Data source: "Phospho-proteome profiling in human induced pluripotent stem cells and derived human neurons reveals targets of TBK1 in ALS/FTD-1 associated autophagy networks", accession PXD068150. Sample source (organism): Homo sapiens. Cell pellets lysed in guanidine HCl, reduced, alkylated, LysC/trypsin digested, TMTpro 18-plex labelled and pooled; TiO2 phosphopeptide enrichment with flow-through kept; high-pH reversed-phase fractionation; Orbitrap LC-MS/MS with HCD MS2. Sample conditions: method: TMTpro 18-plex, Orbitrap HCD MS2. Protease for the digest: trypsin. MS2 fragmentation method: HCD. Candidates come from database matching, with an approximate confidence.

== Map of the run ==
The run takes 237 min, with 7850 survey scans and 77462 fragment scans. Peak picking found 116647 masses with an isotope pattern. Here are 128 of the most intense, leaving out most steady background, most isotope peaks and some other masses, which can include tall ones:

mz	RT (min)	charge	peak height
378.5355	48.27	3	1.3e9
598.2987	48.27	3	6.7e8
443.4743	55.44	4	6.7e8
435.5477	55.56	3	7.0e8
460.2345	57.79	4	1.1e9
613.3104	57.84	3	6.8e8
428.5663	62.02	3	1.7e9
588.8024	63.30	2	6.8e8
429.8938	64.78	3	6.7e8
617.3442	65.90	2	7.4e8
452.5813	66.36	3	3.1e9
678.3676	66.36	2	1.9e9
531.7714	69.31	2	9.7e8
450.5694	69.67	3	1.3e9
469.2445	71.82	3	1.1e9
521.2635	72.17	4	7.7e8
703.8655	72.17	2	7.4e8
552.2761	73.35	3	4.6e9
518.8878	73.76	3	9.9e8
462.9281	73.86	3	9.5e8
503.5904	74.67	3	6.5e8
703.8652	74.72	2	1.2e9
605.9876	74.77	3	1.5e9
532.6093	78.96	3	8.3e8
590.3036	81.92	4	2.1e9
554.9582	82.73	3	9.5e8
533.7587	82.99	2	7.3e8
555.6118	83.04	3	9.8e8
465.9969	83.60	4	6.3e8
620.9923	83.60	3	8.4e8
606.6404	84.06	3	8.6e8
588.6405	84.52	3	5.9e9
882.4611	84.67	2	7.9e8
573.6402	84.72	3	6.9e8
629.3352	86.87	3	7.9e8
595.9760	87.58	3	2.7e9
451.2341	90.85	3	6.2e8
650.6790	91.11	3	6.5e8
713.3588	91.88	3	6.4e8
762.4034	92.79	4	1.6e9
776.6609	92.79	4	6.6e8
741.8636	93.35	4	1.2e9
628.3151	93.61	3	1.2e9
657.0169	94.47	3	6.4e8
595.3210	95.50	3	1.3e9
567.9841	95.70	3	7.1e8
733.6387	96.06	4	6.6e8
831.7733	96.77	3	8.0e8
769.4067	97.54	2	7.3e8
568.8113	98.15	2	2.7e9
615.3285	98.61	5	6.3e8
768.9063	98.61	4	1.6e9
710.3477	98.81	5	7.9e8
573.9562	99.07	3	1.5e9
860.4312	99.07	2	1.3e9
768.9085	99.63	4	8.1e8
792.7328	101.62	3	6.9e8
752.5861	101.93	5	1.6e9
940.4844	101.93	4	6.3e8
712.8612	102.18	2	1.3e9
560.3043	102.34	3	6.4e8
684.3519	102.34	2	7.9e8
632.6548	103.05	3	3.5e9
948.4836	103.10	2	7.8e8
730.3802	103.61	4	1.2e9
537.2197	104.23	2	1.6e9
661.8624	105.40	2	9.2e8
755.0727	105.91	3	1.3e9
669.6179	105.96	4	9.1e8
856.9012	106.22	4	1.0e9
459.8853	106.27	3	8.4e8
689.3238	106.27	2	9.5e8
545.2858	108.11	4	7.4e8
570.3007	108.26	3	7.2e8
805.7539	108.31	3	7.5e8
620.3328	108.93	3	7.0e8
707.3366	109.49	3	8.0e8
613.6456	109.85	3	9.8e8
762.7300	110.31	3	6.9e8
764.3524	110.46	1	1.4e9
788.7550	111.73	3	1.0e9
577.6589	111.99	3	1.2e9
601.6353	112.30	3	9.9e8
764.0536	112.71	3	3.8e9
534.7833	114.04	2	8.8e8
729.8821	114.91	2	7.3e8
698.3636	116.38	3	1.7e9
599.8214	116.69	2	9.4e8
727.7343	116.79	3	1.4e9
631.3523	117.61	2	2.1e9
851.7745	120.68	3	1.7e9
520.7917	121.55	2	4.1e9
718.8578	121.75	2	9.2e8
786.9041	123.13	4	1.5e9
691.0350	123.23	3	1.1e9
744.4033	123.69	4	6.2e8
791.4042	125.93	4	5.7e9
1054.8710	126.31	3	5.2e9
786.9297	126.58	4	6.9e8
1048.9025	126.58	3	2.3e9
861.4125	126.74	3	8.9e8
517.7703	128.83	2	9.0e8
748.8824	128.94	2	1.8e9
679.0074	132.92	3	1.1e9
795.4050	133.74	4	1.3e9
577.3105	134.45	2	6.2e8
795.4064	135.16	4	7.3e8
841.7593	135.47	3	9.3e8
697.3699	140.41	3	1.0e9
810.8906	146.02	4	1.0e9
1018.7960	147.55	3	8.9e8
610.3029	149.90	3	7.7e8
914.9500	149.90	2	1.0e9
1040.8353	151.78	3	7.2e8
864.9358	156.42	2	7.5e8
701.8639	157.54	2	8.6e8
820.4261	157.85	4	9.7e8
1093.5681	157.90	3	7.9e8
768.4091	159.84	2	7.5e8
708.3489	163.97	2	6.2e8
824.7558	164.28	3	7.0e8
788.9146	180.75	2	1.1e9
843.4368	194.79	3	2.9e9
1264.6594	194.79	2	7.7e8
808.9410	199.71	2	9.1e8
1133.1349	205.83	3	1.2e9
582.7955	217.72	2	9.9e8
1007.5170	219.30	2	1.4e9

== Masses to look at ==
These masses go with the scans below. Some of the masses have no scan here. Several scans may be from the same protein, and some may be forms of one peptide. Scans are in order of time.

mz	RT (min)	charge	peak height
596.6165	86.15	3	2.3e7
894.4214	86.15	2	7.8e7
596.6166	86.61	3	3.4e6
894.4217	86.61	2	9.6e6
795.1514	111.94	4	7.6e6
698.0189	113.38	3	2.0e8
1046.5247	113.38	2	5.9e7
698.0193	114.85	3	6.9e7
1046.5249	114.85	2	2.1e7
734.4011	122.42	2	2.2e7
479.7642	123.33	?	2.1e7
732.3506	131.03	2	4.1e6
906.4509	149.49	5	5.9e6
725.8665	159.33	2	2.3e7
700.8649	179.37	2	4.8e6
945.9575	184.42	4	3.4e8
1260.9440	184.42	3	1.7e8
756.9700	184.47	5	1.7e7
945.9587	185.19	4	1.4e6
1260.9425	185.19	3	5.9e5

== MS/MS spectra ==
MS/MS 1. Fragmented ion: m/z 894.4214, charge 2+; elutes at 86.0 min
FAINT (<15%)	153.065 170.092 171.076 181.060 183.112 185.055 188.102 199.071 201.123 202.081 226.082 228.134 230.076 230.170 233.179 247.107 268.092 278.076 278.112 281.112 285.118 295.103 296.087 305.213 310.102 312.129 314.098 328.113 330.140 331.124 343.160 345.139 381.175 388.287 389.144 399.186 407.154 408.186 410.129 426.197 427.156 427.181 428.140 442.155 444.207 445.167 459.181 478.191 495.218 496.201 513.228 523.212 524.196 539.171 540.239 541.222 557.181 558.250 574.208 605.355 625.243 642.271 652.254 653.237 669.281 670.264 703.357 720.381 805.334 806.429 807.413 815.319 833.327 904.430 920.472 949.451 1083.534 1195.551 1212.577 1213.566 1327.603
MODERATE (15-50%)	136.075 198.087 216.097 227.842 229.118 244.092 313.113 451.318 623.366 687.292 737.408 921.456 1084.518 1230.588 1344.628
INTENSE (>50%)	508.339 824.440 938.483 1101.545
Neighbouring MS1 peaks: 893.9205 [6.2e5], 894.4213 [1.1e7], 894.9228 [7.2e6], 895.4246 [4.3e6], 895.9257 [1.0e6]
Top hit: LDNTNEYNSNDGK[TMTpro]
Match confidence: almost certain, 99%
Peak labels: y1 (451.318), y2 (508.339), y3 (623.366), y4 (737.408), y5 (824.440), y6 (938.483), y7 (1101.545), y8 (1230.588), y9 (1344.628), b2 (229.118), b3 (343.160), b4 (444.207), b5 (558.250), b6 (687.292), y3-H2O (605.355), y4-NH3 (720.381), y5-H2O (806.429), y5-NH3 (807.413), y6-H2O (920.472), y6-NH3 (921.456), y7-H2O (1083.534), y7-NH3 (1084.518), y8-H2O (1212.577), y8-NH3 (1213.566), y9-NH3 (1327.603), b4-H2O (426.197), b4-NH3 (427.181), b5-H2O (540.239), b5-NH3 (541.222), b6-H2O (669.281), b6-NH3 (670.264), b7-NH3 (833.327), a2 (201.123), int NT-CO (188.102), int NT-H2O (198.087), int NS (202.081), int NT (216.097), int NE-H2O (226.082), int DN (230.076), int NE (244.092), int YN (278.112), int NTN-H2O (312.129), int DNT-H2O (313.113), int NTN (330.140), int DNT (331.124), int TNE (345.139), int NEY-H2O (389.144), int NEY (407.154), int DNTN (445.167), int NTNE (459.181), Imm-Y (136.075), cleaved tag (305.213)

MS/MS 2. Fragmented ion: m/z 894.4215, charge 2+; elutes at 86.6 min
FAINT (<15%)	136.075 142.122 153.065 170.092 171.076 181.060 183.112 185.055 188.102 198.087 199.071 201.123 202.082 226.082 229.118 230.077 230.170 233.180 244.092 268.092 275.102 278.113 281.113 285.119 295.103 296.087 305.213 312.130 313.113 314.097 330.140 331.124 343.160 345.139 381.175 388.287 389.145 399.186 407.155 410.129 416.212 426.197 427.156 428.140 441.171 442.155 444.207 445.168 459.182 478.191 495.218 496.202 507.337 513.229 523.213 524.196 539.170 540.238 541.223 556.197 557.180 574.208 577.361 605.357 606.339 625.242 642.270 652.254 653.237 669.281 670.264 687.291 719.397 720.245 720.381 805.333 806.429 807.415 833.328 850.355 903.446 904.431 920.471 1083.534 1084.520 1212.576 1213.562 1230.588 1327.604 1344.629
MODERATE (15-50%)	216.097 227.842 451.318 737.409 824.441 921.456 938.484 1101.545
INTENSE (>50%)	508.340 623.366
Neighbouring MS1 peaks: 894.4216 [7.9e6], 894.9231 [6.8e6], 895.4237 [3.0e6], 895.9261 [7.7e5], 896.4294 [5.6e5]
Same precursor as scan 1. Shared peaks include that scan's y2, y3, y4, y5, y6, y7, y8 and y9.
Top hit: LDNTNEYNSNDGK[TMTpro]
Match confidence: almost certain, 99%
Peak labels: y1 (451.318), y2 (508.340), y3 (623.366), y4 (737.409), y5 (824.441), y6 (938.484), y7 (1101.545), y8 (1230.588), y9 (1344.629), b2 (229.118), b3 (343.160), b4 (444.207), b6 (687.291), b7 (850.355), y3-H2O (605.357), y3-NH3 (606.339), y4-H2O (719.397), y4-NH3 (720.381), y5-H2O (806.429), y5-NH3 (807.415), y6-H2O (920.471), y6-NH3 (921.456), y7-H2O (1083.534), y7-NH3 (1084.520), y8-H2O (1212.576), y8-NH3 (1213.562), y9-NH3 (1327.604), b4-H2O (426.197), b5-H2O (540.238), b5-NH3 (541.223), b6-H2O (669.281), b6-NH3 (670.264), b7-NH3 (833.328), a2 (201.123), a4 (416.212), int NT-CO (188.102), int NT-H2O (198.087), int NS (202.082), int NT (216.097), int NE-H2O (226.082), int DN (230.077), int NE (244.092), int YN (278.113), int NTN-H2O (312.130), int DNT-H2O (313.113), int NTN (330.140), int DNT (331.124), int TNE (345.139), int NEY-H2O (389.145), int NEY (407.155), int DNTN (445.168), int NTNE (459.182), Imm-Y (136.075), cleaved tag (305.213)

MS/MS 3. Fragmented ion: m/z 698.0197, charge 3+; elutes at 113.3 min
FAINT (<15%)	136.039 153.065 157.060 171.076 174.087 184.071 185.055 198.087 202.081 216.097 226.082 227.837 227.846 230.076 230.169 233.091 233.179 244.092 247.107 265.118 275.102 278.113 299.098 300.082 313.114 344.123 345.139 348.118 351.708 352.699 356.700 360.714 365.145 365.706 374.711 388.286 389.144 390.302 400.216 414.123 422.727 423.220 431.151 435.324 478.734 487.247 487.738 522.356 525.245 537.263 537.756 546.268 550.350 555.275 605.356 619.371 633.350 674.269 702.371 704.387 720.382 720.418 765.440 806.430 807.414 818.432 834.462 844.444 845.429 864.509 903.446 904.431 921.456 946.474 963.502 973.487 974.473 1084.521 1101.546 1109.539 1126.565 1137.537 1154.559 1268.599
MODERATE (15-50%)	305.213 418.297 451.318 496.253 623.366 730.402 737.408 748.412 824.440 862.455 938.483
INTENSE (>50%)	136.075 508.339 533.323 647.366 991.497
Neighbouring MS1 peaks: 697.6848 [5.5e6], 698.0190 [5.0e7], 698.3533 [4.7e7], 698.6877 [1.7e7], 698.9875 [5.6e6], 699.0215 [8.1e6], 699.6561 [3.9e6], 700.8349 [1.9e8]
Relative to scan 2, this peptide measures about 304.21 Da heavier. The peaks in common include scan 2's y1, y2, y3, y4, y5, y6 and y7. Moved by the same mass: that scan's b2 to 533.323, b3 to 647.366, b4 to 748.412, b6 to 991.497, b7 to 1154.559.
Top hit: [TMTpro]-LDNTNEYNSNDGK[TMTpro]
Match confidence: almost certain, 99%
Peak labels: y1 (451.318), y2 (508.339), y3 (623.366), y4 (737.408), y5 (824.440), y6 (938.483), y7 (1101.546), b1 (418.297), b2 (533.323), b3 (647.366), b4 (748.412), b5 (862.455), b6 (991.497), b7 (1154.559), b8 (1268.599), y3-H2O (605.356), y4-NH3 (720.382), y5-H2O (806.430), y5-NH3 (807.414), y6-NH3 (921.456), y7-NH3 (1084.521), b4-H2O (730.402), b5-H2O (844.444), b5-NH3 (845.429), b6-H2O (973.487), b6-NH3 (974.473), b7-NH3 (1137.537), a1 (390.302), a3 (619.371), a4 (720.418), a5 (834.462), a6 (963.502), a7 (1126.565), int NS-CO (174.087), int NS-H2O (184.071), int NT-H2O (198.087), int NS (202.081), int NT (216.097), int NE-H2O (226.082), int DN (230.076), int NE (244.092), int YN (278.113), int TNE (345.139), int YNS (365.145), int NSND (431.151), Imm-Y (136.075), cleaved tag (305.213)

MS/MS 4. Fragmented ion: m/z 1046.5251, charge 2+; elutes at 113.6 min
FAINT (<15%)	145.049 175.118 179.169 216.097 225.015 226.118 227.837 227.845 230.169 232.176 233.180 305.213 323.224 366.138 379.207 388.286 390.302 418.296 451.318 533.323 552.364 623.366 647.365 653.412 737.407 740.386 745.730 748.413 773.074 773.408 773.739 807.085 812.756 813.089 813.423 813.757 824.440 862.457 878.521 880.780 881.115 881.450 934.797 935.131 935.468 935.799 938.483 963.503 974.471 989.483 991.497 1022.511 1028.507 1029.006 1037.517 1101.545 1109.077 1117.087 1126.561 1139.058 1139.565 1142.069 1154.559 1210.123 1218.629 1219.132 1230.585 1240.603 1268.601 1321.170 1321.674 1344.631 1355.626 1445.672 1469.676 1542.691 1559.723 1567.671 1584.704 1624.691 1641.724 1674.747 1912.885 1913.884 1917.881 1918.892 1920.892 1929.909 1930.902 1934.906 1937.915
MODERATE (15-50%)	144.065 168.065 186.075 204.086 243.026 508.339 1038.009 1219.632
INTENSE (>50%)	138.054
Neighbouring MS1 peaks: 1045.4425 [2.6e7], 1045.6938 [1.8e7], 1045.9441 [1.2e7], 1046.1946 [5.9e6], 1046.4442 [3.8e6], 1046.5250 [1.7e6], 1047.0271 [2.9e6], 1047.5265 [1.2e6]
Same neutral mass as scan 3, in a different charge state and at about the same time. Shared peaks include that scan's b8, y1, y2, y3, y4, y5, y6 and y7.
Top hit: [TMTpro]-LDNTNEYNSNDGK[TMTpro]
Match confidence: almost certain, 99%
Peak labels: y1 (451.318), y2 (508.339), y3 (623.366), y4 (737.407), y5 (824.440), y6 (938.483), y7 (1101.545), y8 (1230.585), y9 (1344.631), y10 (1445.672), y11 (1559.723), y12 (1674.747), b1 (418.296), b2 (533.323), b3 (647.365), b4 (748.413), b5 (862.457), b6 (991.497), b7 (1154.559), b8 (1268.601), b9 (1355.626), b10 (1469.676), b11 (1584.704), b12 (1641.724), y11-NH3 (1542.691), b6-NH3 (974.471), b11-NH3 (1567.671), b12-NH3 (1624.691), a1 (390.302), a6 (963.503), a7 (1126.561), a8 (1240.603), prec-H2O^2+ (1037.517), prec-NH3^2+ (1038.009), cleaved tag (305.213)

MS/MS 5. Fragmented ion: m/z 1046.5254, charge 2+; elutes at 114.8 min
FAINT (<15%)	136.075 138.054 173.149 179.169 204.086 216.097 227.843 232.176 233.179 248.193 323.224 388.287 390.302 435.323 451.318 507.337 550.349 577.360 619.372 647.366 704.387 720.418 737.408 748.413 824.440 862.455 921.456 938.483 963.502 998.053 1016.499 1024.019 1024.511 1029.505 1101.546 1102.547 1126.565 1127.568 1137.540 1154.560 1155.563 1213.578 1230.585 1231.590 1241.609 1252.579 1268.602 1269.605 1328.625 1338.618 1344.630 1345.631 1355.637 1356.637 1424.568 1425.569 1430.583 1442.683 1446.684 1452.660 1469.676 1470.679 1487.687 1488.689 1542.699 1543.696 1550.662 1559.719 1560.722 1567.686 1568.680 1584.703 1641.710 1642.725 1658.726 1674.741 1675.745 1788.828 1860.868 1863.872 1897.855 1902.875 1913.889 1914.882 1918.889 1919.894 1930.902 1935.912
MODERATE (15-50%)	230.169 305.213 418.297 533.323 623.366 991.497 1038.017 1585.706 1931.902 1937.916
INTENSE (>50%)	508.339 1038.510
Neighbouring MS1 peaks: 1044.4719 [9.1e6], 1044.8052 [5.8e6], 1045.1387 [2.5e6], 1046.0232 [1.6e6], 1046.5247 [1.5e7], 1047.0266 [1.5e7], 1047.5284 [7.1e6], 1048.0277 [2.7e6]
The same precursor as scan 4. Shared peaks include that scan's y4, y5, y6, y7, y8, y9, y11 and y12.
Top hit: [TMTpro]-LDNTNEYNSNDGK[TMTpro]
Match confidence: almost certain, 99%
Peak labels: y1 (451.318), y2 (508.339), y3 (623.366), y4 (737.408), y5 (824.440), y6 (938.483), y7 (1101.546), y8 (1230.585), y9 (1344.630), y11 (1559.719), y12 (1674.741), b1 (418.297), b2 (533.323), b3 (647.366), b4 (748.413), b5 (862.455), b6 (991.497), b7 (1154.560), b8 (1268.602), b9 (1355.637), b10 (1469.676), b11 (1584.703), b12 (1641.710), y6-NH3 (921.456), y11-NH3 (1542.699), b7-NH3 (1137.540), b9-NH3 (1338.618), b10-NH3 (1452.660), b11-NH3 (1567.686), a1 (390.302), a3 (619.372), a4 (720.418), a6 (963.502), a7 (1126.565), prec-NH3^2+ (1038.017), int NT (216.097), Imm-Y (136.075), cleaved tag (305.213), y7 M+1 (1102.547)

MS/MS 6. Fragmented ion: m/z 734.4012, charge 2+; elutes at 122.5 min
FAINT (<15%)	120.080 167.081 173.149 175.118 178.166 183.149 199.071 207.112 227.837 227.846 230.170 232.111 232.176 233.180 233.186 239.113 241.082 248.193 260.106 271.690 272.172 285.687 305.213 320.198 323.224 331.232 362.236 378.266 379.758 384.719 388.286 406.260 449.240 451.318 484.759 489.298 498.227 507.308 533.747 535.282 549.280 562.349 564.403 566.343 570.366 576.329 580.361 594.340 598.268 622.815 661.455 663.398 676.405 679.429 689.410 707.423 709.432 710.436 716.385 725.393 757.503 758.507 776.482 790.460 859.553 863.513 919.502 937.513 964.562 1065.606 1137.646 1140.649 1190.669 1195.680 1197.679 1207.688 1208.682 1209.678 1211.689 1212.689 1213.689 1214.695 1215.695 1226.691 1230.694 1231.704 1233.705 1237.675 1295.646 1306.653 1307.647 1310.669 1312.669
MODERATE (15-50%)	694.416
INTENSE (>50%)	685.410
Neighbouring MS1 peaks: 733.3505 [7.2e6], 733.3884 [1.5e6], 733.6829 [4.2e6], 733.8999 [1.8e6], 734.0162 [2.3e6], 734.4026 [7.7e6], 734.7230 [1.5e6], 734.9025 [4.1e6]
Top hit: [TMTpro]-TTSLT[Phospho]EK[TMTpro]
Match confidence: highly likely, 90%
Peak labels: y1 (451.318), y2 (580.361), b1 (406.260), b2 (507.308), b3 (594.340), b4 (707.423), y2-H2O (562.349), y3-H3PO4 (663.398), y4-H3PO4 (776.482), y5-H3PO4 (863.513), y6-H3PO4 (964.562), b2-H2O (489.298), b3-H2O (576.329), b4-H2O (689.410), b5-H3PO4 (790.460), b6-H3PO4 (919.502), a1 (378.266), a3 (566.343), a4 (679.429), prec-H3PO4^2+ (685.410), prec-H2O^2+ (725.393), cleaved tag (305.213)

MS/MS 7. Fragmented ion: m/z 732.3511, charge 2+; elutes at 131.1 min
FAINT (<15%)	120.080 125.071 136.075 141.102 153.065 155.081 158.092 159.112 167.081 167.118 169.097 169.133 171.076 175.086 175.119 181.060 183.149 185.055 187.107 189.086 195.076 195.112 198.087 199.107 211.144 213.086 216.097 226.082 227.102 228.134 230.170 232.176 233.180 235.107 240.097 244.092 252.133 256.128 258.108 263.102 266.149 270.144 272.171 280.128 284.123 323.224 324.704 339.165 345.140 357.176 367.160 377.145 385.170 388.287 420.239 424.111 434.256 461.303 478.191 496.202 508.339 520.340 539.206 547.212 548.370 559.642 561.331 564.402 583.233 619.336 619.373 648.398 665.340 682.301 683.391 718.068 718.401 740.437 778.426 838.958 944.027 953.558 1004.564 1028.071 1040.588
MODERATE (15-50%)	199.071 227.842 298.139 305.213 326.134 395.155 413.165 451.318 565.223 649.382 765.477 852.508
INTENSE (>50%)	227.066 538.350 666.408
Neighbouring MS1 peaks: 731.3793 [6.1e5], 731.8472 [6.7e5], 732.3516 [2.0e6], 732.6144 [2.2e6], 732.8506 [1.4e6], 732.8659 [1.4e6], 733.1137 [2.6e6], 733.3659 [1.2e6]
Top hit: [Acetyl]-S[Phospho]DVSTSVQSK[TMTpro]
Match confidence: almost certain, 99%
Peak labels: y1 (451.318), y2 (538.350), y3 (666.408), y4 (765.477), y5 (852.508), y6 (953.558), y7 (1040.588), b3 (424.111), y2-H2O (520.340), y3-H2O (648.398), y3-NH3 (649.382), y8-H2O^2+ (561.331), y9-NH3^2+ (619.336), b2-H3PO4 (227.066), b3-H3PO4 (326.134), b4-H3PO4 (413.165), int VS-CO (159.112), int VS-H2O (169.097), int ST-H2O (171.076), int VS (187.107), int ST (189.086), int QS-H2O (198.087), int QS (216.097), int VQ (228.134), cleaved tag (305.213)

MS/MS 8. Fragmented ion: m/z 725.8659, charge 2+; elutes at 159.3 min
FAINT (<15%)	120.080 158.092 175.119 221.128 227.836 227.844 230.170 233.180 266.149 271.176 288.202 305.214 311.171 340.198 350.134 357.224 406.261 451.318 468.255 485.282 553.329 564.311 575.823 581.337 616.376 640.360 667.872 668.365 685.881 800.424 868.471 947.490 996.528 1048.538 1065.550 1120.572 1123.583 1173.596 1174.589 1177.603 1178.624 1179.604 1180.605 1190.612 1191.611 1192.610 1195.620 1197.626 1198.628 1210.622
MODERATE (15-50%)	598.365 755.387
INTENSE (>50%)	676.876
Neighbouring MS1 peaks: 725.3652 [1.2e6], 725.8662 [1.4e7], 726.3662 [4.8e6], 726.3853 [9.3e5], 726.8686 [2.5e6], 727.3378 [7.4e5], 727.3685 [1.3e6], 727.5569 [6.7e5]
Top hit: [TMTpro]-TFSDLQS[Phospho]LR
Match confidence: almost certain, 99%
Peak labels: y1 (175.119), y2 (288.202), b1 (406.261), b2 (553.329), b3 (640.360), b4 (755.387), b5 (868.471), b6 (996.528), y1-NH3 (158.092), y2-NH3 (271.176), y3-H3PO4 (357.224), y4-H3PO4 (485.282), y5-H3PO4 (598.365), y7-H3PO4 (800.424), y8-H3PO4 (947.490), b7-H3PO4 (1065.550), b8-H3PO4 (1178.624), prec-H3PO4^2+ (676.876), int FSD (350.134), Imm-F (120.080), cleaved tag (305.214)

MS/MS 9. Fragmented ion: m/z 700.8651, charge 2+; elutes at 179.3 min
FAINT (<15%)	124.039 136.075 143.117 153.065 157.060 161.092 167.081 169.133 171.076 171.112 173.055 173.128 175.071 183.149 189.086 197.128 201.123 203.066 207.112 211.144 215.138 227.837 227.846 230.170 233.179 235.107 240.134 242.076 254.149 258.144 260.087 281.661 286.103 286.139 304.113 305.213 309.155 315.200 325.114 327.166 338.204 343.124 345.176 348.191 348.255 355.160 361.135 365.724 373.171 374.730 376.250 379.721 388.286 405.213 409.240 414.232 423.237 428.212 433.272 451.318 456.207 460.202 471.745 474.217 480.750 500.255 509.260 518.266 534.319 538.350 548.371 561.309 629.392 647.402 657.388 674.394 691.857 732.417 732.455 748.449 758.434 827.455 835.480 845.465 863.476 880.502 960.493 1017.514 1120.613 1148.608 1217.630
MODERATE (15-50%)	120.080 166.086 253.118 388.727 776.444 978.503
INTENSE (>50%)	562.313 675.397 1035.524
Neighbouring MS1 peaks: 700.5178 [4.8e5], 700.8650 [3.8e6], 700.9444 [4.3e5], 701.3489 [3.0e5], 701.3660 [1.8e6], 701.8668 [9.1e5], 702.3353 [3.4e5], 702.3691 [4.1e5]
Top hit: [TMTpro]-AGEITSDGLSF
Match confidence: almost certain, 99%
Peak labels: y1 (166.086), y2 (253.118), b1 (376.250), b2 (433.272), b3 (562.313), b4 (675.397), b5 (776.444), b6 (863.476), b7 (978.503), b8 (1035.524), b9 (1148.608), y2-H2O (235.107), y3-H2O (348.191), y4-H2O (405.213), b4-H2O (657.388), b5-H2O (758.434), b6-H2O (845.465), b7-H2O (960.493), b8-H2O (1017.514), b10-H2O (1217.630), a1 (348.255), a3 (534.319), a4 (647.402), a5 (748.449), a6 (835.480), a9 (1120.613), prec-H2O^2+ (691.857), int GL-CO (143.117), int TS-CO (161.092), int TS-H2O (171.076), int GL (171.112), int DG (173.055), int LS-CO (173.128), int SD-CO (175.071), int TS (189.086), int IT-H2O (197.128), int LS (201.123), int SD (203.066), int IT (215.138), int GLS-H2O (240.134), int SDG-H2O (242.076), int GLS (258.144), int SDG (260.087), int TSD-H2O (286.103), int DGL (286.139), int TSD (304.113), int TSDG (361.135), int SDGL (373.171), Imm-F (120.080), cleaved tag (305.213)

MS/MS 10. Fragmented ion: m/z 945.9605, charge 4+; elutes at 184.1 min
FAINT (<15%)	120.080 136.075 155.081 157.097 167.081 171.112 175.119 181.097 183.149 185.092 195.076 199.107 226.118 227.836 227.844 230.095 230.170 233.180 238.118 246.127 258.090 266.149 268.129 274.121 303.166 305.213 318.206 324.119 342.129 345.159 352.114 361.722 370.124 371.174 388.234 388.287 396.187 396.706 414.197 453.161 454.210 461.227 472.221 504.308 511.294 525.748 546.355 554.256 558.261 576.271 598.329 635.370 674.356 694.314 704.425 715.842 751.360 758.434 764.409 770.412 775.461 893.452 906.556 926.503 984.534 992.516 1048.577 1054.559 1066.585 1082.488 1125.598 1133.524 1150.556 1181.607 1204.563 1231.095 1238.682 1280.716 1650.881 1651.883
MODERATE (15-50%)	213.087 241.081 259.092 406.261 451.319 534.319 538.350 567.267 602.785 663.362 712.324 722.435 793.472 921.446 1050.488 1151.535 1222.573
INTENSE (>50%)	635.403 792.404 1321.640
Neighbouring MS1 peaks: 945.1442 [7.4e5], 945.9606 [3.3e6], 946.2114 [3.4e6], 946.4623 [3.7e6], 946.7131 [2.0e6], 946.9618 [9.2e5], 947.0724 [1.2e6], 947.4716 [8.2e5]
Top hit: [TMTpro]-TQEEEETAVPTSQGTGT[Phospho]PC[Carbamidomethyl]LTLC[Carbamidomethyl]LASPSK[TMTpro]
Match confidence: about even, 40%
Not ruled out: [TMTpro]-TQEEEETAVPTS[Phospho]QGTGTPC[Carbamidomethyl]LTLC[Carbamidomethyl]LASPSK[TMTpro] (less likely, 30%); [TMTpro]-TQEEEETAVPT[Phospho]SQGTGTPC[Carbamidomethyl]LTLC[Carbamidomethyl]LASPSK[TMTpro] (less likely, 15%); [TMTpro]-TQEEEETAVPTSQGT[Phospho]GTPC[Carbamidomethyl]LTLC[Carbamidomethyl]LASPSK[TMTpro] (less likely, 10%)
Peak labels, taking the likeliest candidate: y1 (451.319), y2 (538.350), y3 (635.403), y3^2+ (318.206), y4 (722.435), y4^2+ (361.722), y5 (793.472), y6 (906.556), y7 (1066.585), y9 (1280.716), y12 (1650.881), b1 (406.261), b2 (534.319), b3 (663.362), b4 (792.404), b5 (921.446), b6 (1050.488), b7 (1151.535), b8 (1222.573), b9 (1321.640), y4-H2O (704.425), y5-H2O (775.461), y5-H2O^2+ (388.234), y7-H2O (1048.577), y20-H3PO4^2+ (1181.607), b7-H2O (1133.524), b8-H2O (1204.563), a3 (635.370), a4 (764.409), a5 (893.452), int SP-CO (157.097), int SP-H2O (167.081), int AV (171.112), int PT-H2O (181.097), int SP (185.092), int PT (199.107), int PC[Carbamidomethyl]-CO (230.095), int EE-H2O (241.081), int C[Carbamidomethyl]L-CO (246.127), int PC[Carbamidomethyl] (258.090), int EE (259.092), int C[Carbamidomethyl]L (274.121), int C[Carbamidomethyl]LA (345.159), int PC[Carbamidomethyl]L (371.174), int PTSQ (414.197), int PC[Carbamidomethyl]LT (472.221), cleaved tag (305.213), y12 M+1 (1651.883)

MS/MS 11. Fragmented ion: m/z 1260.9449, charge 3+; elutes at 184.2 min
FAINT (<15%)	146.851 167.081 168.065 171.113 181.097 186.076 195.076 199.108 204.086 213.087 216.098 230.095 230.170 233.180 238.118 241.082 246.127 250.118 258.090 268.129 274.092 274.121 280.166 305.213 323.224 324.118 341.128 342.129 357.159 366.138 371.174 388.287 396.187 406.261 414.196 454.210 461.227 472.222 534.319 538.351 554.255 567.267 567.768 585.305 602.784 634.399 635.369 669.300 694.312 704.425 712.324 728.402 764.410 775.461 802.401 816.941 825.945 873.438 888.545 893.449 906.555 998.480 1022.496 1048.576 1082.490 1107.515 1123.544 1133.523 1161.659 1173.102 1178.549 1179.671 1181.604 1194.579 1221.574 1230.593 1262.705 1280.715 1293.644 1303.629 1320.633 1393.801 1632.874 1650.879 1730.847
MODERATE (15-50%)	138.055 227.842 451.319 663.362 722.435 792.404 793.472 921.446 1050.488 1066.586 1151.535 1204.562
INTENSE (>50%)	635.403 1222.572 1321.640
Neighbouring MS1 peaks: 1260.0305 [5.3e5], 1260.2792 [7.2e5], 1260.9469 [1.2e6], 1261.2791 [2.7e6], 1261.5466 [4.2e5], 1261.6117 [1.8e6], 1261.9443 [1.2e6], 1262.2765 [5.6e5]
Top hit: [TMTpro]-TQEEEETAVPTSQGTGT[Phospho]PC[Carbamidomethyl]LTLC[Carbamidomethyl]LASPSK[TMTpro]
Match confidence: about even, 45%
Not ruled out: [TMTpro]-TQEEEETAVPTS[Phospho]QGTGTPC[Carbamidomethyl]LTLC[Carbamidomethyl]LASPSK[TMTpro] (less likely, 25%); [TMTpro]-TQEEEETAVPTSQGT[Phospho]GTPC[Carbamidomethyl]LTLC[Carbamidomethyl]LASPSK[TMTpro] (less likely, 15%); [TMTpro]-TQEEEETAVPT[Phospho]SQGTGTPC[Carbamidomethyl]LTLC[Carbamidomethyl]LASPSK[TMTpro] (less likely, 10%)
Peak labels, taking the likeliest candidate: y1 (451.319), y2 (538.351), y3 (635.403), y4 (722.435), y5 (793.472), y6 (906.555), y7 (1066.586), y8 (1179.671), y9 (1280.715), y10 (1393.801), y12 (1650.879), y12^2+ (825.945), y20^2+ (1230.593), b1 (406.261), b2 (534.319), b3 (663.362), b4 (792.404), b5 (921.446), b6 (1050.488), b7 (1151.535), b8 (1222.572), b9 (1321.640), y4-H2O (704.425), y5-H2O (775.461), y6-H2O (888.545), y7-H2O (1048.576), y8-H2O (1161.659), y9-H2O (1262.705), y12-H2O (1632.874), y12-H2O^2+ (816.941), y20-H3PO4^2+ (1181.604), b7-H2O (1133.523), b8-H2O (1204.562), b9-H2O (1303.629), a3 (635.369), a4 (764.410), a5 (893.449), a6 (1022.496), a7 (1123.544), a8 (1194.579), a9 (1293.644), int AV (171.113), int PT-H2O (181.097), int PT (199.108), int SQ (216.098), int PC[Carbamidomethyl]-CO (230.095), int C[Carbamidomethyl]L-CO (246.127), int PC[Carbamidomethyl] (258.090), int C[Carbamidomethyl]L (274.121), int PC[Carbamidomethyl]L (371.174), int PTSQ (414.196), int PC[Carbamidomethyl]LT (472.222), int PC[Carbamidomethyl]LTL (585.305), cleaved tag (305.213)

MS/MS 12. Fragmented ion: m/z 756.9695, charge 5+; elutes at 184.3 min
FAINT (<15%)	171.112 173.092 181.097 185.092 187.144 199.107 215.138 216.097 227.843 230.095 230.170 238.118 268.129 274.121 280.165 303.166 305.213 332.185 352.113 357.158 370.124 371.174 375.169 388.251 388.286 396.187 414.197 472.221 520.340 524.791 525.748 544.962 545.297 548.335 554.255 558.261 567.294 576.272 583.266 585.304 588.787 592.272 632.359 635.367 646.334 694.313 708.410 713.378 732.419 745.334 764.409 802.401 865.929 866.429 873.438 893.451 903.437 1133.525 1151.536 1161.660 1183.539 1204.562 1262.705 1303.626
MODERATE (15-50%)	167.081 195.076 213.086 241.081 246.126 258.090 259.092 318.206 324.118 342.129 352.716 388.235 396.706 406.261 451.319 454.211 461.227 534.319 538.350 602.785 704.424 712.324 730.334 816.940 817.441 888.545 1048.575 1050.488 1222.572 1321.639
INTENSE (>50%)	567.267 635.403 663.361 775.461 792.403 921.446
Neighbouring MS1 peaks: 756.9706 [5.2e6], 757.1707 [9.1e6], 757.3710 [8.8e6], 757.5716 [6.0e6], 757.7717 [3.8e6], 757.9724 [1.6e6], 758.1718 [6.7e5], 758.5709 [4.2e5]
Top hit: [TMTpro]-TQEEEETAVPTSQGTGTPC[Carbamidomethyl]LTLC[Carbamidomethyl]LAS[Phospho]PSK[TMTpro]
Match confidence: almost certain, 99%
Peak labels: y1 (451.319), y2 (538.350), y3 (635.403), y3^2+ (318.206), y4 (802.401), y5 (873.438), y12^2+ (865.929), b1 (406.261), b2 (534.319), b3 (663.361), b4 (792.403), b5 (921.446), b6 (1050.488), b7 (1151.536), b8 (1222.572), b9 (1321.639), y2-H2O (520.340), y4-H3PO4 (704.424), y4-H3PO4^2+ (352.716), y5-H3PO4 (775.461), y5-H3PO4^2+ (388.235), y6-H3PO4 (888.545), y7-H3PO4 (1048.575), y7-H3PO4^2+ (524.791), y8-H3PO4 (1161.660), y9-H3PO4 (1262.705), y12-H3PO4^2+ (816.940), b3-NH3 (646.334), b5-H2O (903.437), b7-H2O (1133.525), b8-H2O (1204.562), b9-H2O (1303.626), a3 (635.367), a4 (764.409), a5 (893.451), int PS-H2O (167.081), int AV (171.112), int TA (173.092), int PT-H2O (181.097), int PS (185.092), int LT-CO (187.144), int PT (199.107), int LT (215.138), int SQ (216.097), int PC[Carbamidomethyl]-CO (230.095), int EE-H2O (241.081), int C[Carbamidomethyl]L-CO (246.126), int PC[Carbamidomethyl] (258.090), int EE (259.092), int C[Carbamidomethyl]L (274.121), int C[Carbamidomethyl]LT-H2O (357.158), int PC[Carbamidomethyl]L (371.174), int C[Carbamidomethyl]LT (375.169), int PTSQ (414.197), int TPC[Carbamidomethyl]L (472.221), int PC[Carbamidomethyl]LTL (585.304), int PC[Carbamidomethyl]LTLC[Carbamidomethyl] (745.334), cleaved tag (305.213), y12-H3PO4^2+ M+1 (817.441), y12^2+ M+1 (866.429)

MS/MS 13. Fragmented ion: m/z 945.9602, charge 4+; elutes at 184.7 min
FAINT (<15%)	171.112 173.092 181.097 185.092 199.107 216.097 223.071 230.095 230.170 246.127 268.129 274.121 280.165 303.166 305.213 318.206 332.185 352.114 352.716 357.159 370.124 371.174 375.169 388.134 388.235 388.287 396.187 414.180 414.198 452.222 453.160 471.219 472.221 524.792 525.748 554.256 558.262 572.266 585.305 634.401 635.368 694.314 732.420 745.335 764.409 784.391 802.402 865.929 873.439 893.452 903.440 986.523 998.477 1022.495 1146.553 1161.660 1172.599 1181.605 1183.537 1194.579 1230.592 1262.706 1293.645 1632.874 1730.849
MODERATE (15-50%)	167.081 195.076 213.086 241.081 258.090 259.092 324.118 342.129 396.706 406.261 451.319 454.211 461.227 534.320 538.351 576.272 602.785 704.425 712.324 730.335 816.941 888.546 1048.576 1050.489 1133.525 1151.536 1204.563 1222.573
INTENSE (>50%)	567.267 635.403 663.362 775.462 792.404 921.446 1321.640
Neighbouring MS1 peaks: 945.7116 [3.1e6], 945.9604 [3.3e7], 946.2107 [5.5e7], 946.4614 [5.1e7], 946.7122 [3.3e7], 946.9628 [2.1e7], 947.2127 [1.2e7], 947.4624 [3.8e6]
Same neutral mass as scan 12, at another charge and at about the same time. Recurring here: scan 12's b9, y1, y2, y3, y3^2+, y4, y5 and y12^2+.
Top hit: [TMTpro]-TQEEEETAVPTSQGTGTPC[Carbamidomethyl]LTLC[Carbamidomethyl]LAS[Phospho]PSK[TMTpro]
Match confidence: almost certain, 99%
Peak labels: y1 (451.319), y2 (538.351), y3 (635.403), y3^2+ (318.206), y4 (802.402), y5 (873.439), y6 (986.523), y7 (1146.553), y12 (1730.849), y12^2+ (865.929), y20^2+ (1230.592), b1 (406.261), b2 (534.320), b3 (663.362), b4 (792.404), b5 (921.446), b6 (1050.489), b7 (1151.536), b8 (1222.573), b9 (1321.640), y4-H3PO4 (704.425), y4-H2O (784.391), y4-H3PO4^2+ (352.716), y5-H3PO4 (775.462), y5-H3PO4^2+ (388.235), y6-H3PO4 (888.546), y7-H3PO4 (1048.576), y7-H3PO4^2+ (524.792), y8-H3PO4 (1161.660), y9-H3PO4 (1262.706), y12-H3PO4 (1632.874), y12-H3PO4^2+ (816.941), y20-H3PO4^2+ (1181.605), b5-H2O (903.440), b7-H2O (1133.525), b8-H2O (1204.563), a3 (635.368), a4 (764.409), a5 (893.452), a6 (1022.495), a8 (1194.579), a9 (1293.645), int PS-H2O (167.081), int AV (171.112), int TA (173.092), int PT-H2O (181.097), int PS (185.092), int PT (199.107), int SQ (216.097), int PC[Carbamidomethyl]-CO (230.095), int EE-H2O (241.081), int C[Carbamidomethyl]L-CO (246.127), int PC[Carbamidomethyl] (258.090), int EE (259.092), int C[Carbamidomethyl]L (274.121), int C[Carbamidomethyl]LT-H2O (357.159), int EEE-H2O (370.124), int PC[Carbamidomethyl]L (371.174), int C[Carbamidomethyl]LT (375.169), int EEE (388.134), int PTSQ (414.198), int PTSQG (471.219), int TPC[Carbamidomethyl]L (472.221), int PTSQGT (572.266), int PC[Carbamidomethyl]LTL (585.305), int PC[Carbamidomethyl]LTLC[Carbamidomethyl] (745.335), cleaved tag (305.213)

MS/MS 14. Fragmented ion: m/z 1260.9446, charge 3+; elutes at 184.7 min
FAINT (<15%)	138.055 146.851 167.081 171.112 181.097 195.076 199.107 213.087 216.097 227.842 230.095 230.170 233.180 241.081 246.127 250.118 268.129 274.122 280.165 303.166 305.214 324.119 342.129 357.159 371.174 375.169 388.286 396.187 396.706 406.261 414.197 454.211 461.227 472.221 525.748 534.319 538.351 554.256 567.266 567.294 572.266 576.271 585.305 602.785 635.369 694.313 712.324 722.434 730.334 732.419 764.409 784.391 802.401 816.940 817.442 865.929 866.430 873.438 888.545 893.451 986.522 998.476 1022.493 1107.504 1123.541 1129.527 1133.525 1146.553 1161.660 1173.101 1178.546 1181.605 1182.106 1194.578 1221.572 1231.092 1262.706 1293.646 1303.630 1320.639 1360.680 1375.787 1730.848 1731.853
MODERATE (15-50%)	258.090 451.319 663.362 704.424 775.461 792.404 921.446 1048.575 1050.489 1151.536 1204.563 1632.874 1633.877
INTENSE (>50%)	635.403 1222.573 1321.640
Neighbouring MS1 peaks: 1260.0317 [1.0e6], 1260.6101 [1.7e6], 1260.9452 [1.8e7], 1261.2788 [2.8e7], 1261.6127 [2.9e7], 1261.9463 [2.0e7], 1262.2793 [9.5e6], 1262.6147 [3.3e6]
Same neutral mass as scan 13, at another charge and at about the same time. Shared peaks include scan 13's y2, y3, y4, y5, y6, y7, y12 and y12^2+.
Top hit: [TMTpro]-TQEEEETAVPTSQGTGTPC[Carbamidomethyl]LTLC[Carbamidomethyl]LAS[Phospho]PSK[TMTpro]
Match confidence: almost certain, 99%
Peak labels: y1 (451.319), y2 (538.351), y3 (635.403), y4 (802.401), y5 (873.438), y6 (986.522), y7 (1146.553), y9 (1360.680), y12 (1730.848), y12^2+ (865.929), b1 (406.261), b2 (534.319), b3 (663.362), b4 (792.404), b5 (921.446), b6 (1050.489), b7 (1151.536), b8 (1222.573), b9 (1321.640), y4-H3PO4 (704.424), y4-H2O (784.391), y5-H3PO4 (775.461), y6-H3PO4 (888.545), y7-H3PO4 (1048.575), y7-NH3 (1129.527), y8-H3PO4 (1161.660), y9-H3PO4 (1262.706), y10-H3PO4 (1375.787), y12-H3PO4 (1632.874), y12-H3PO4^2+ (816.940), y20-H3PO4^2+ (1181.605), b7-H2O (1133.525), b8-H2O (1204.563), b9-H2O (1303.630), a3 (635.369), a4 (764.409), a5 (893.451), a6 (1022.493), a7 (1123.541), a8 (1194.578), a9 (1293.646), int AV (171.112), int PT-H2O (181.097), int PT (199.107), int SQ (216.097), int PC[Carbamidomethyl]-CO (230.095), int C[Carbamidomethyl]L-CO (246.127), int PC[Carbamidomethyl] (258.090), int C[Carbamidomethyl]L (274.122), int C[Carbamidomethyl]LT-H2O (357.159), int PC[Carbamidomethyl]L (371.174), int C[Carbamidomethyl]LT (375.169), int PTSQ (414.197), int TPC[Carbamidomethyl]L (472.221), int PTSQGT (572.266), int PC[Carbamidomethyl]LTL (585.305), cleaved tag (305.214), y12-H3PO4^2+ M+1 (817.442), y12^2+ M+1 (866.430), y20-H3PO4^2+ M+1 (1182.106), y12-H3PO4 M+1 (1633.877), y12 M+1 (1731.853)

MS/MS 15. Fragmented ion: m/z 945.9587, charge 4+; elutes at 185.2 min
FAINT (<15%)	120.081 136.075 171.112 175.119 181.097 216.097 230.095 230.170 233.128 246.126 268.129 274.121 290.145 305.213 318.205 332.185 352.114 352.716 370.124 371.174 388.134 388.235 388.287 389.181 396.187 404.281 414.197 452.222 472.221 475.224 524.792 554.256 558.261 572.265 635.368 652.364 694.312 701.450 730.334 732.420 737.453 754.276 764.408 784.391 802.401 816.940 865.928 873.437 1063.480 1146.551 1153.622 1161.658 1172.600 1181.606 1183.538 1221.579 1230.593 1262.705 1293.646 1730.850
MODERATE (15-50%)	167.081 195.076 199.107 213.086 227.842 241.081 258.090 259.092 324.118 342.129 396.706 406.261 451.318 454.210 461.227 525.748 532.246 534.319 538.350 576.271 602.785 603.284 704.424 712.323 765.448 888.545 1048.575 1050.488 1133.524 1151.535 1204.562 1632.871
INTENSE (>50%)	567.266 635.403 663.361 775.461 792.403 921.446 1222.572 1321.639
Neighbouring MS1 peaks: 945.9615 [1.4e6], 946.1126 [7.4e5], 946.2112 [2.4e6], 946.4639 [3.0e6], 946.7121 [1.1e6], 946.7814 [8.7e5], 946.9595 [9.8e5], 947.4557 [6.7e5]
The same neutral mass as scan 12, in a different charge state. Shared peaks include scan 12's b9, y1, y2, y3, y3^2+, y4, y5 and y12^2+.
Top hit: [TMTpro]-TQEEEETAVPTSQGTGTPC[Carbamidomethyl]LTLC[Carbamidomethyl]LAS[Phospho]PSK[TMTpro]
Match confidence: almost certain, 99%
Peak labels: y1 (451.318), y2 (538.350), y3 (635.403), y3^2+ (318.205), y4 (802.401), y5 (873.437), y7 (1146.551), y12 (1730.850), y12^2+ (865.928), y20^2+ (1230.593), b1 (406.261), b2 (534.319), b3 (663.361), b4 (792.403), b5 (921.446), b6 (1050.488), b7 (1151.535), b8 (1222.572), b9 (1321.639), y4-H3PO4 (704.424), y4-H2O (784.391), y4-H3PO4^2+ (352.716), y5-H3PO4 (775.461), y5-H3PO4^2+ (388.235), y6-H3PO4 (888.545), y7-H3PO4 (1048.575), y7-H3PO4^2+ (524.792), y8-H3PO4 (1161.658), y9-H3PO4 (1262.705), y12-H3PO4 (1632.871), y12-H3PO4^2+ (816.940), y20-H3PO4^2+ (1181.606), y20-H2O^2+ (1221.579), b7-H2O (1133.524), b8-H2O (1204.562), a3 (635.368), a4 (764.408), a9 (1293.646), int AV (171.112), int PT-H2O (181.097), int PT (199.107), int SQ (216.097), int PC[Carbamidomethyl]-CO (230.095), int EE-H2O (241.081), int C[Carbamidomethyl]L-CO (246.126), int PC[Carbamidomethyl] (258.090), int EE (259.092), int C[Carbamidomethyl]L (274.121), int EEE-H2O (370.124), int PC[Carbamidomethyl]L (371.174), int EEE (388.134), int PTSQ (414.197), int TPC[Carbamidomethyl]L (472.221), int PTSQGT (572.265), cleaved tag (305.213)

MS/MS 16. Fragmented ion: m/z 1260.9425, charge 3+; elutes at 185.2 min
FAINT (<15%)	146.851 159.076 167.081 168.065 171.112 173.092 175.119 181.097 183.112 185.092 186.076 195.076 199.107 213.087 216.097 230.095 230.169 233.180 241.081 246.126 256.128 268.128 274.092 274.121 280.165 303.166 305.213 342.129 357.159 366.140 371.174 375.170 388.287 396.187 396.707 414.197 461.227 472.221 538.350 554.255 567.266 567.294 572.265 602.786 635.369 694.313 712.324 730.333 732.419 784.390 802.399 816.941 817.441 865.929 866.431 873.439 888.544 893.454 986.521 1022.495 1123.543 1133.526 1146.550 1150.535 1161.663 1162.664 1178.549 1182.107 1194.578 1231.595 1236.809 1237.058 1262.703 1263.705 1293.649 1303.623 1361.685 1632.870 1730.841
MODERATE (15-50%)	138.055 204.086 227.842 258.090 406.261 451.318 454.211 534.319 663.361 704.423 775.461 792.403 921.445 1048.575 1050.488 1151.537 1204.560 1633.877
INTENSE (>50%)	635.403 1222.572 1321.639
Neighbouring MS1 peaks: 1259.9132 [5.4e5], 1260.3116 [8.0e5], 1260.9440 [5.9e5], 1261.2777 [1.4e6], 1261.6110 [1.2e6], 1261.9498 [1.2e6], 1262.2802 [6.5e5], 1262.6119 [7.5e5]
Same neutral mass as scan 15, in a different charge state and at about the same time. Recurring here: that scan's y1, y2, y3, y4, y5, y7, y12 and y12^2+.
Top hit: [TMTpro]-TQEEEETAVPTSQGTGTPC[Carbamidomethyl]LTLC[Carbamidomethyl]LAS[Phospho]PSK[TMTpro]
Match confidence: almost certain, 99%
Peak labels: y1 (451.318), y2 (538.350), y3 (635.403), y4 (802.399), y5 (873.439), y6 (986.521), y7 (1146.550), y12 (1730.841), y12^2+ (865.929), b1 (406.261), b2 (534.319), b3 (663.361), b4 (792.403), b5 (921.445), b6 (1050.488), b7 (1151.537), b8 (1222.572), b9 (1321.639), y4-H3PO4 (704.423), y4-H2O (784.390), y5-H3PO4 (775.461), y6-H3PO4 (888.544), y7-H3PO4 (1048.575), y8-H3PO4 (1161.663), y9-H3PO4 (1262.703), y12-H3PO4 (1632.870), y12-H3PO4^2+ (816.941), b7-H2O (1133.526), b8-H2O (1204.560), b9-H2O (1303.623), a3 (635.369), a5 (893.454), a6 (1022.495), a7 (1123.543), a8 (1194.578), a9 (1293.649), int GT (159.076), int PS-H2O (167.081), int AV (171.112), int TA (173.092), int PT-H2O (181.097), int PS (185.092), int PT (199.107), int SQ (216.097), int PC[Carbamidomethyl]-CO (230.095), int C[Carbamidomethyl]L-CO (246.126), int GTP (256.128), int PC[Carbamidomethyl] (258.090), int C[Carbamidomethyl]L (274.121), int C[Carbamidomethyl]LT-H2O (357.159), int PC[Carbamidomethyl]L (371.174), int C[Carbamidomethyl]LT (375.170), int PTSQ (414.197), int TPC[Carbamidomethyl]L (472.221), int PTSQGT (572.265), cleaved tag (305.213), y12-H3PO4^2+ M+1 (817.441), y12^2+ M+1 (866.431), y8-H3PO4 M+1 (1162.664), y9-H3PO4 M+1 (1263.705), y12-H3PO4 M+1 (1633.877)

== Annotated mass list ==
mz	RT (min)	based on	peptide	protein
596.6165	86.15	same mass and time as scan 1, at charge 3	LDNTNEYNSNDGK[TMTpro]	L1TD1
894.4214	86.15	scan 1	LDNTNEYNSNDGK[TMTpro]	L1TD1
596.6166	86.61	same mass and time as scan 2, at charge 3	LDNTNEYNSNDGK[TMTpro]	L1TD1
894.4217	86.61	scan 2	LDNTNEYNSNDGK[TMTpro]	L1TD1
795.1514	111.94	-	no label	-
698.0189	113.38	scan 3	[TMTpro]-LDNTNEYNSNDGK[TMTpro]	L1TD1
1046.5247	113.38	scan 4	[TMTpro]-LDNTNEYNSNDGK[TMTpro]	L1TD1
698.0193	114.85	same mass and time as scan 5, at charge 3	[TMTpro]-LDNTNEYNSNDGK[TMTpro]	L1TD1
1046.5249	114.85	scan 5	[TMTpro]-LDNTNEYNSNDGK[TMTpro]	L1TD1
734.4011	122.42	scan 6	[TMTpro]-TTSLT[Phospho]EK[TMTpro]	L1TD1
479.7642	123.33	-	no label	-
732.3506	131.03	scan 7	[Acetyl]-S[Phospho]DVSTSVQSK[TMTpro]	L1TD1
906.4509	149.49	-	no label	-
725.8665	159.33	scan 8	[TMTpro]-TFSDLQS[Phospho]LR	L1TD1
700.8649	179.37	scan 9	[TMTpro]-AGEITSDGLSF	L1TD1
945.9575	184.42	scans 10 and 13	[TMTpro]-TQEEEETAVPTSQGTGTPC[Carbamidomethyl]LTLC[Carbamidomethyl]LAS[Phospho]PSK[TMTpro]	L1TD1
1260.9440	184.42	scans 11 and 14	[TMTpro]-TQEEEETAVPTSQGTGTPC[Carbamidomethyl]LTLC[Carbamidomethyl]LAS[Phospho]PSK[TMTpro]	L1TD1
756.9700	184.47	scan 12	[TMTpro]-TQEEEETAVPTSQGTGTPC[Carbamidomethyl]LTLC[Carbamidomethyl]LAS[Phospho]PSK[TMTpro]	L1TD1
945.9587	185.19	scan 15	[TMTpro]-TQEEEETAVPTSQGTGTPC[Carbamidomethyl]LTLC[Carbamidomethyl]LAS[Phospho]PSK[TMTpro]	L1TD1
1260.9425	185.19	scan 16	[TMTpro]-TQEEEETAVPTSQGTGTPC[Carbamidomethyl]LTLC[Carbamidomethyl]LAS[Phospho]PSK[TMTpro]	L1TD1

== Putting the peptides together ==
- Scans 1, 2, 3, 4, 5, 6, 7, 8, 9, 10, 11, 12, 13, 14, 15 and 16: 6 peptides of LINE-1 type transposase domain-containing protein 1 (L1TD1, Q5T7N2). These scans cover residues 2-11, 146-158, 292-300, 347-357, 494-500 and 532-560 of its 865 residues.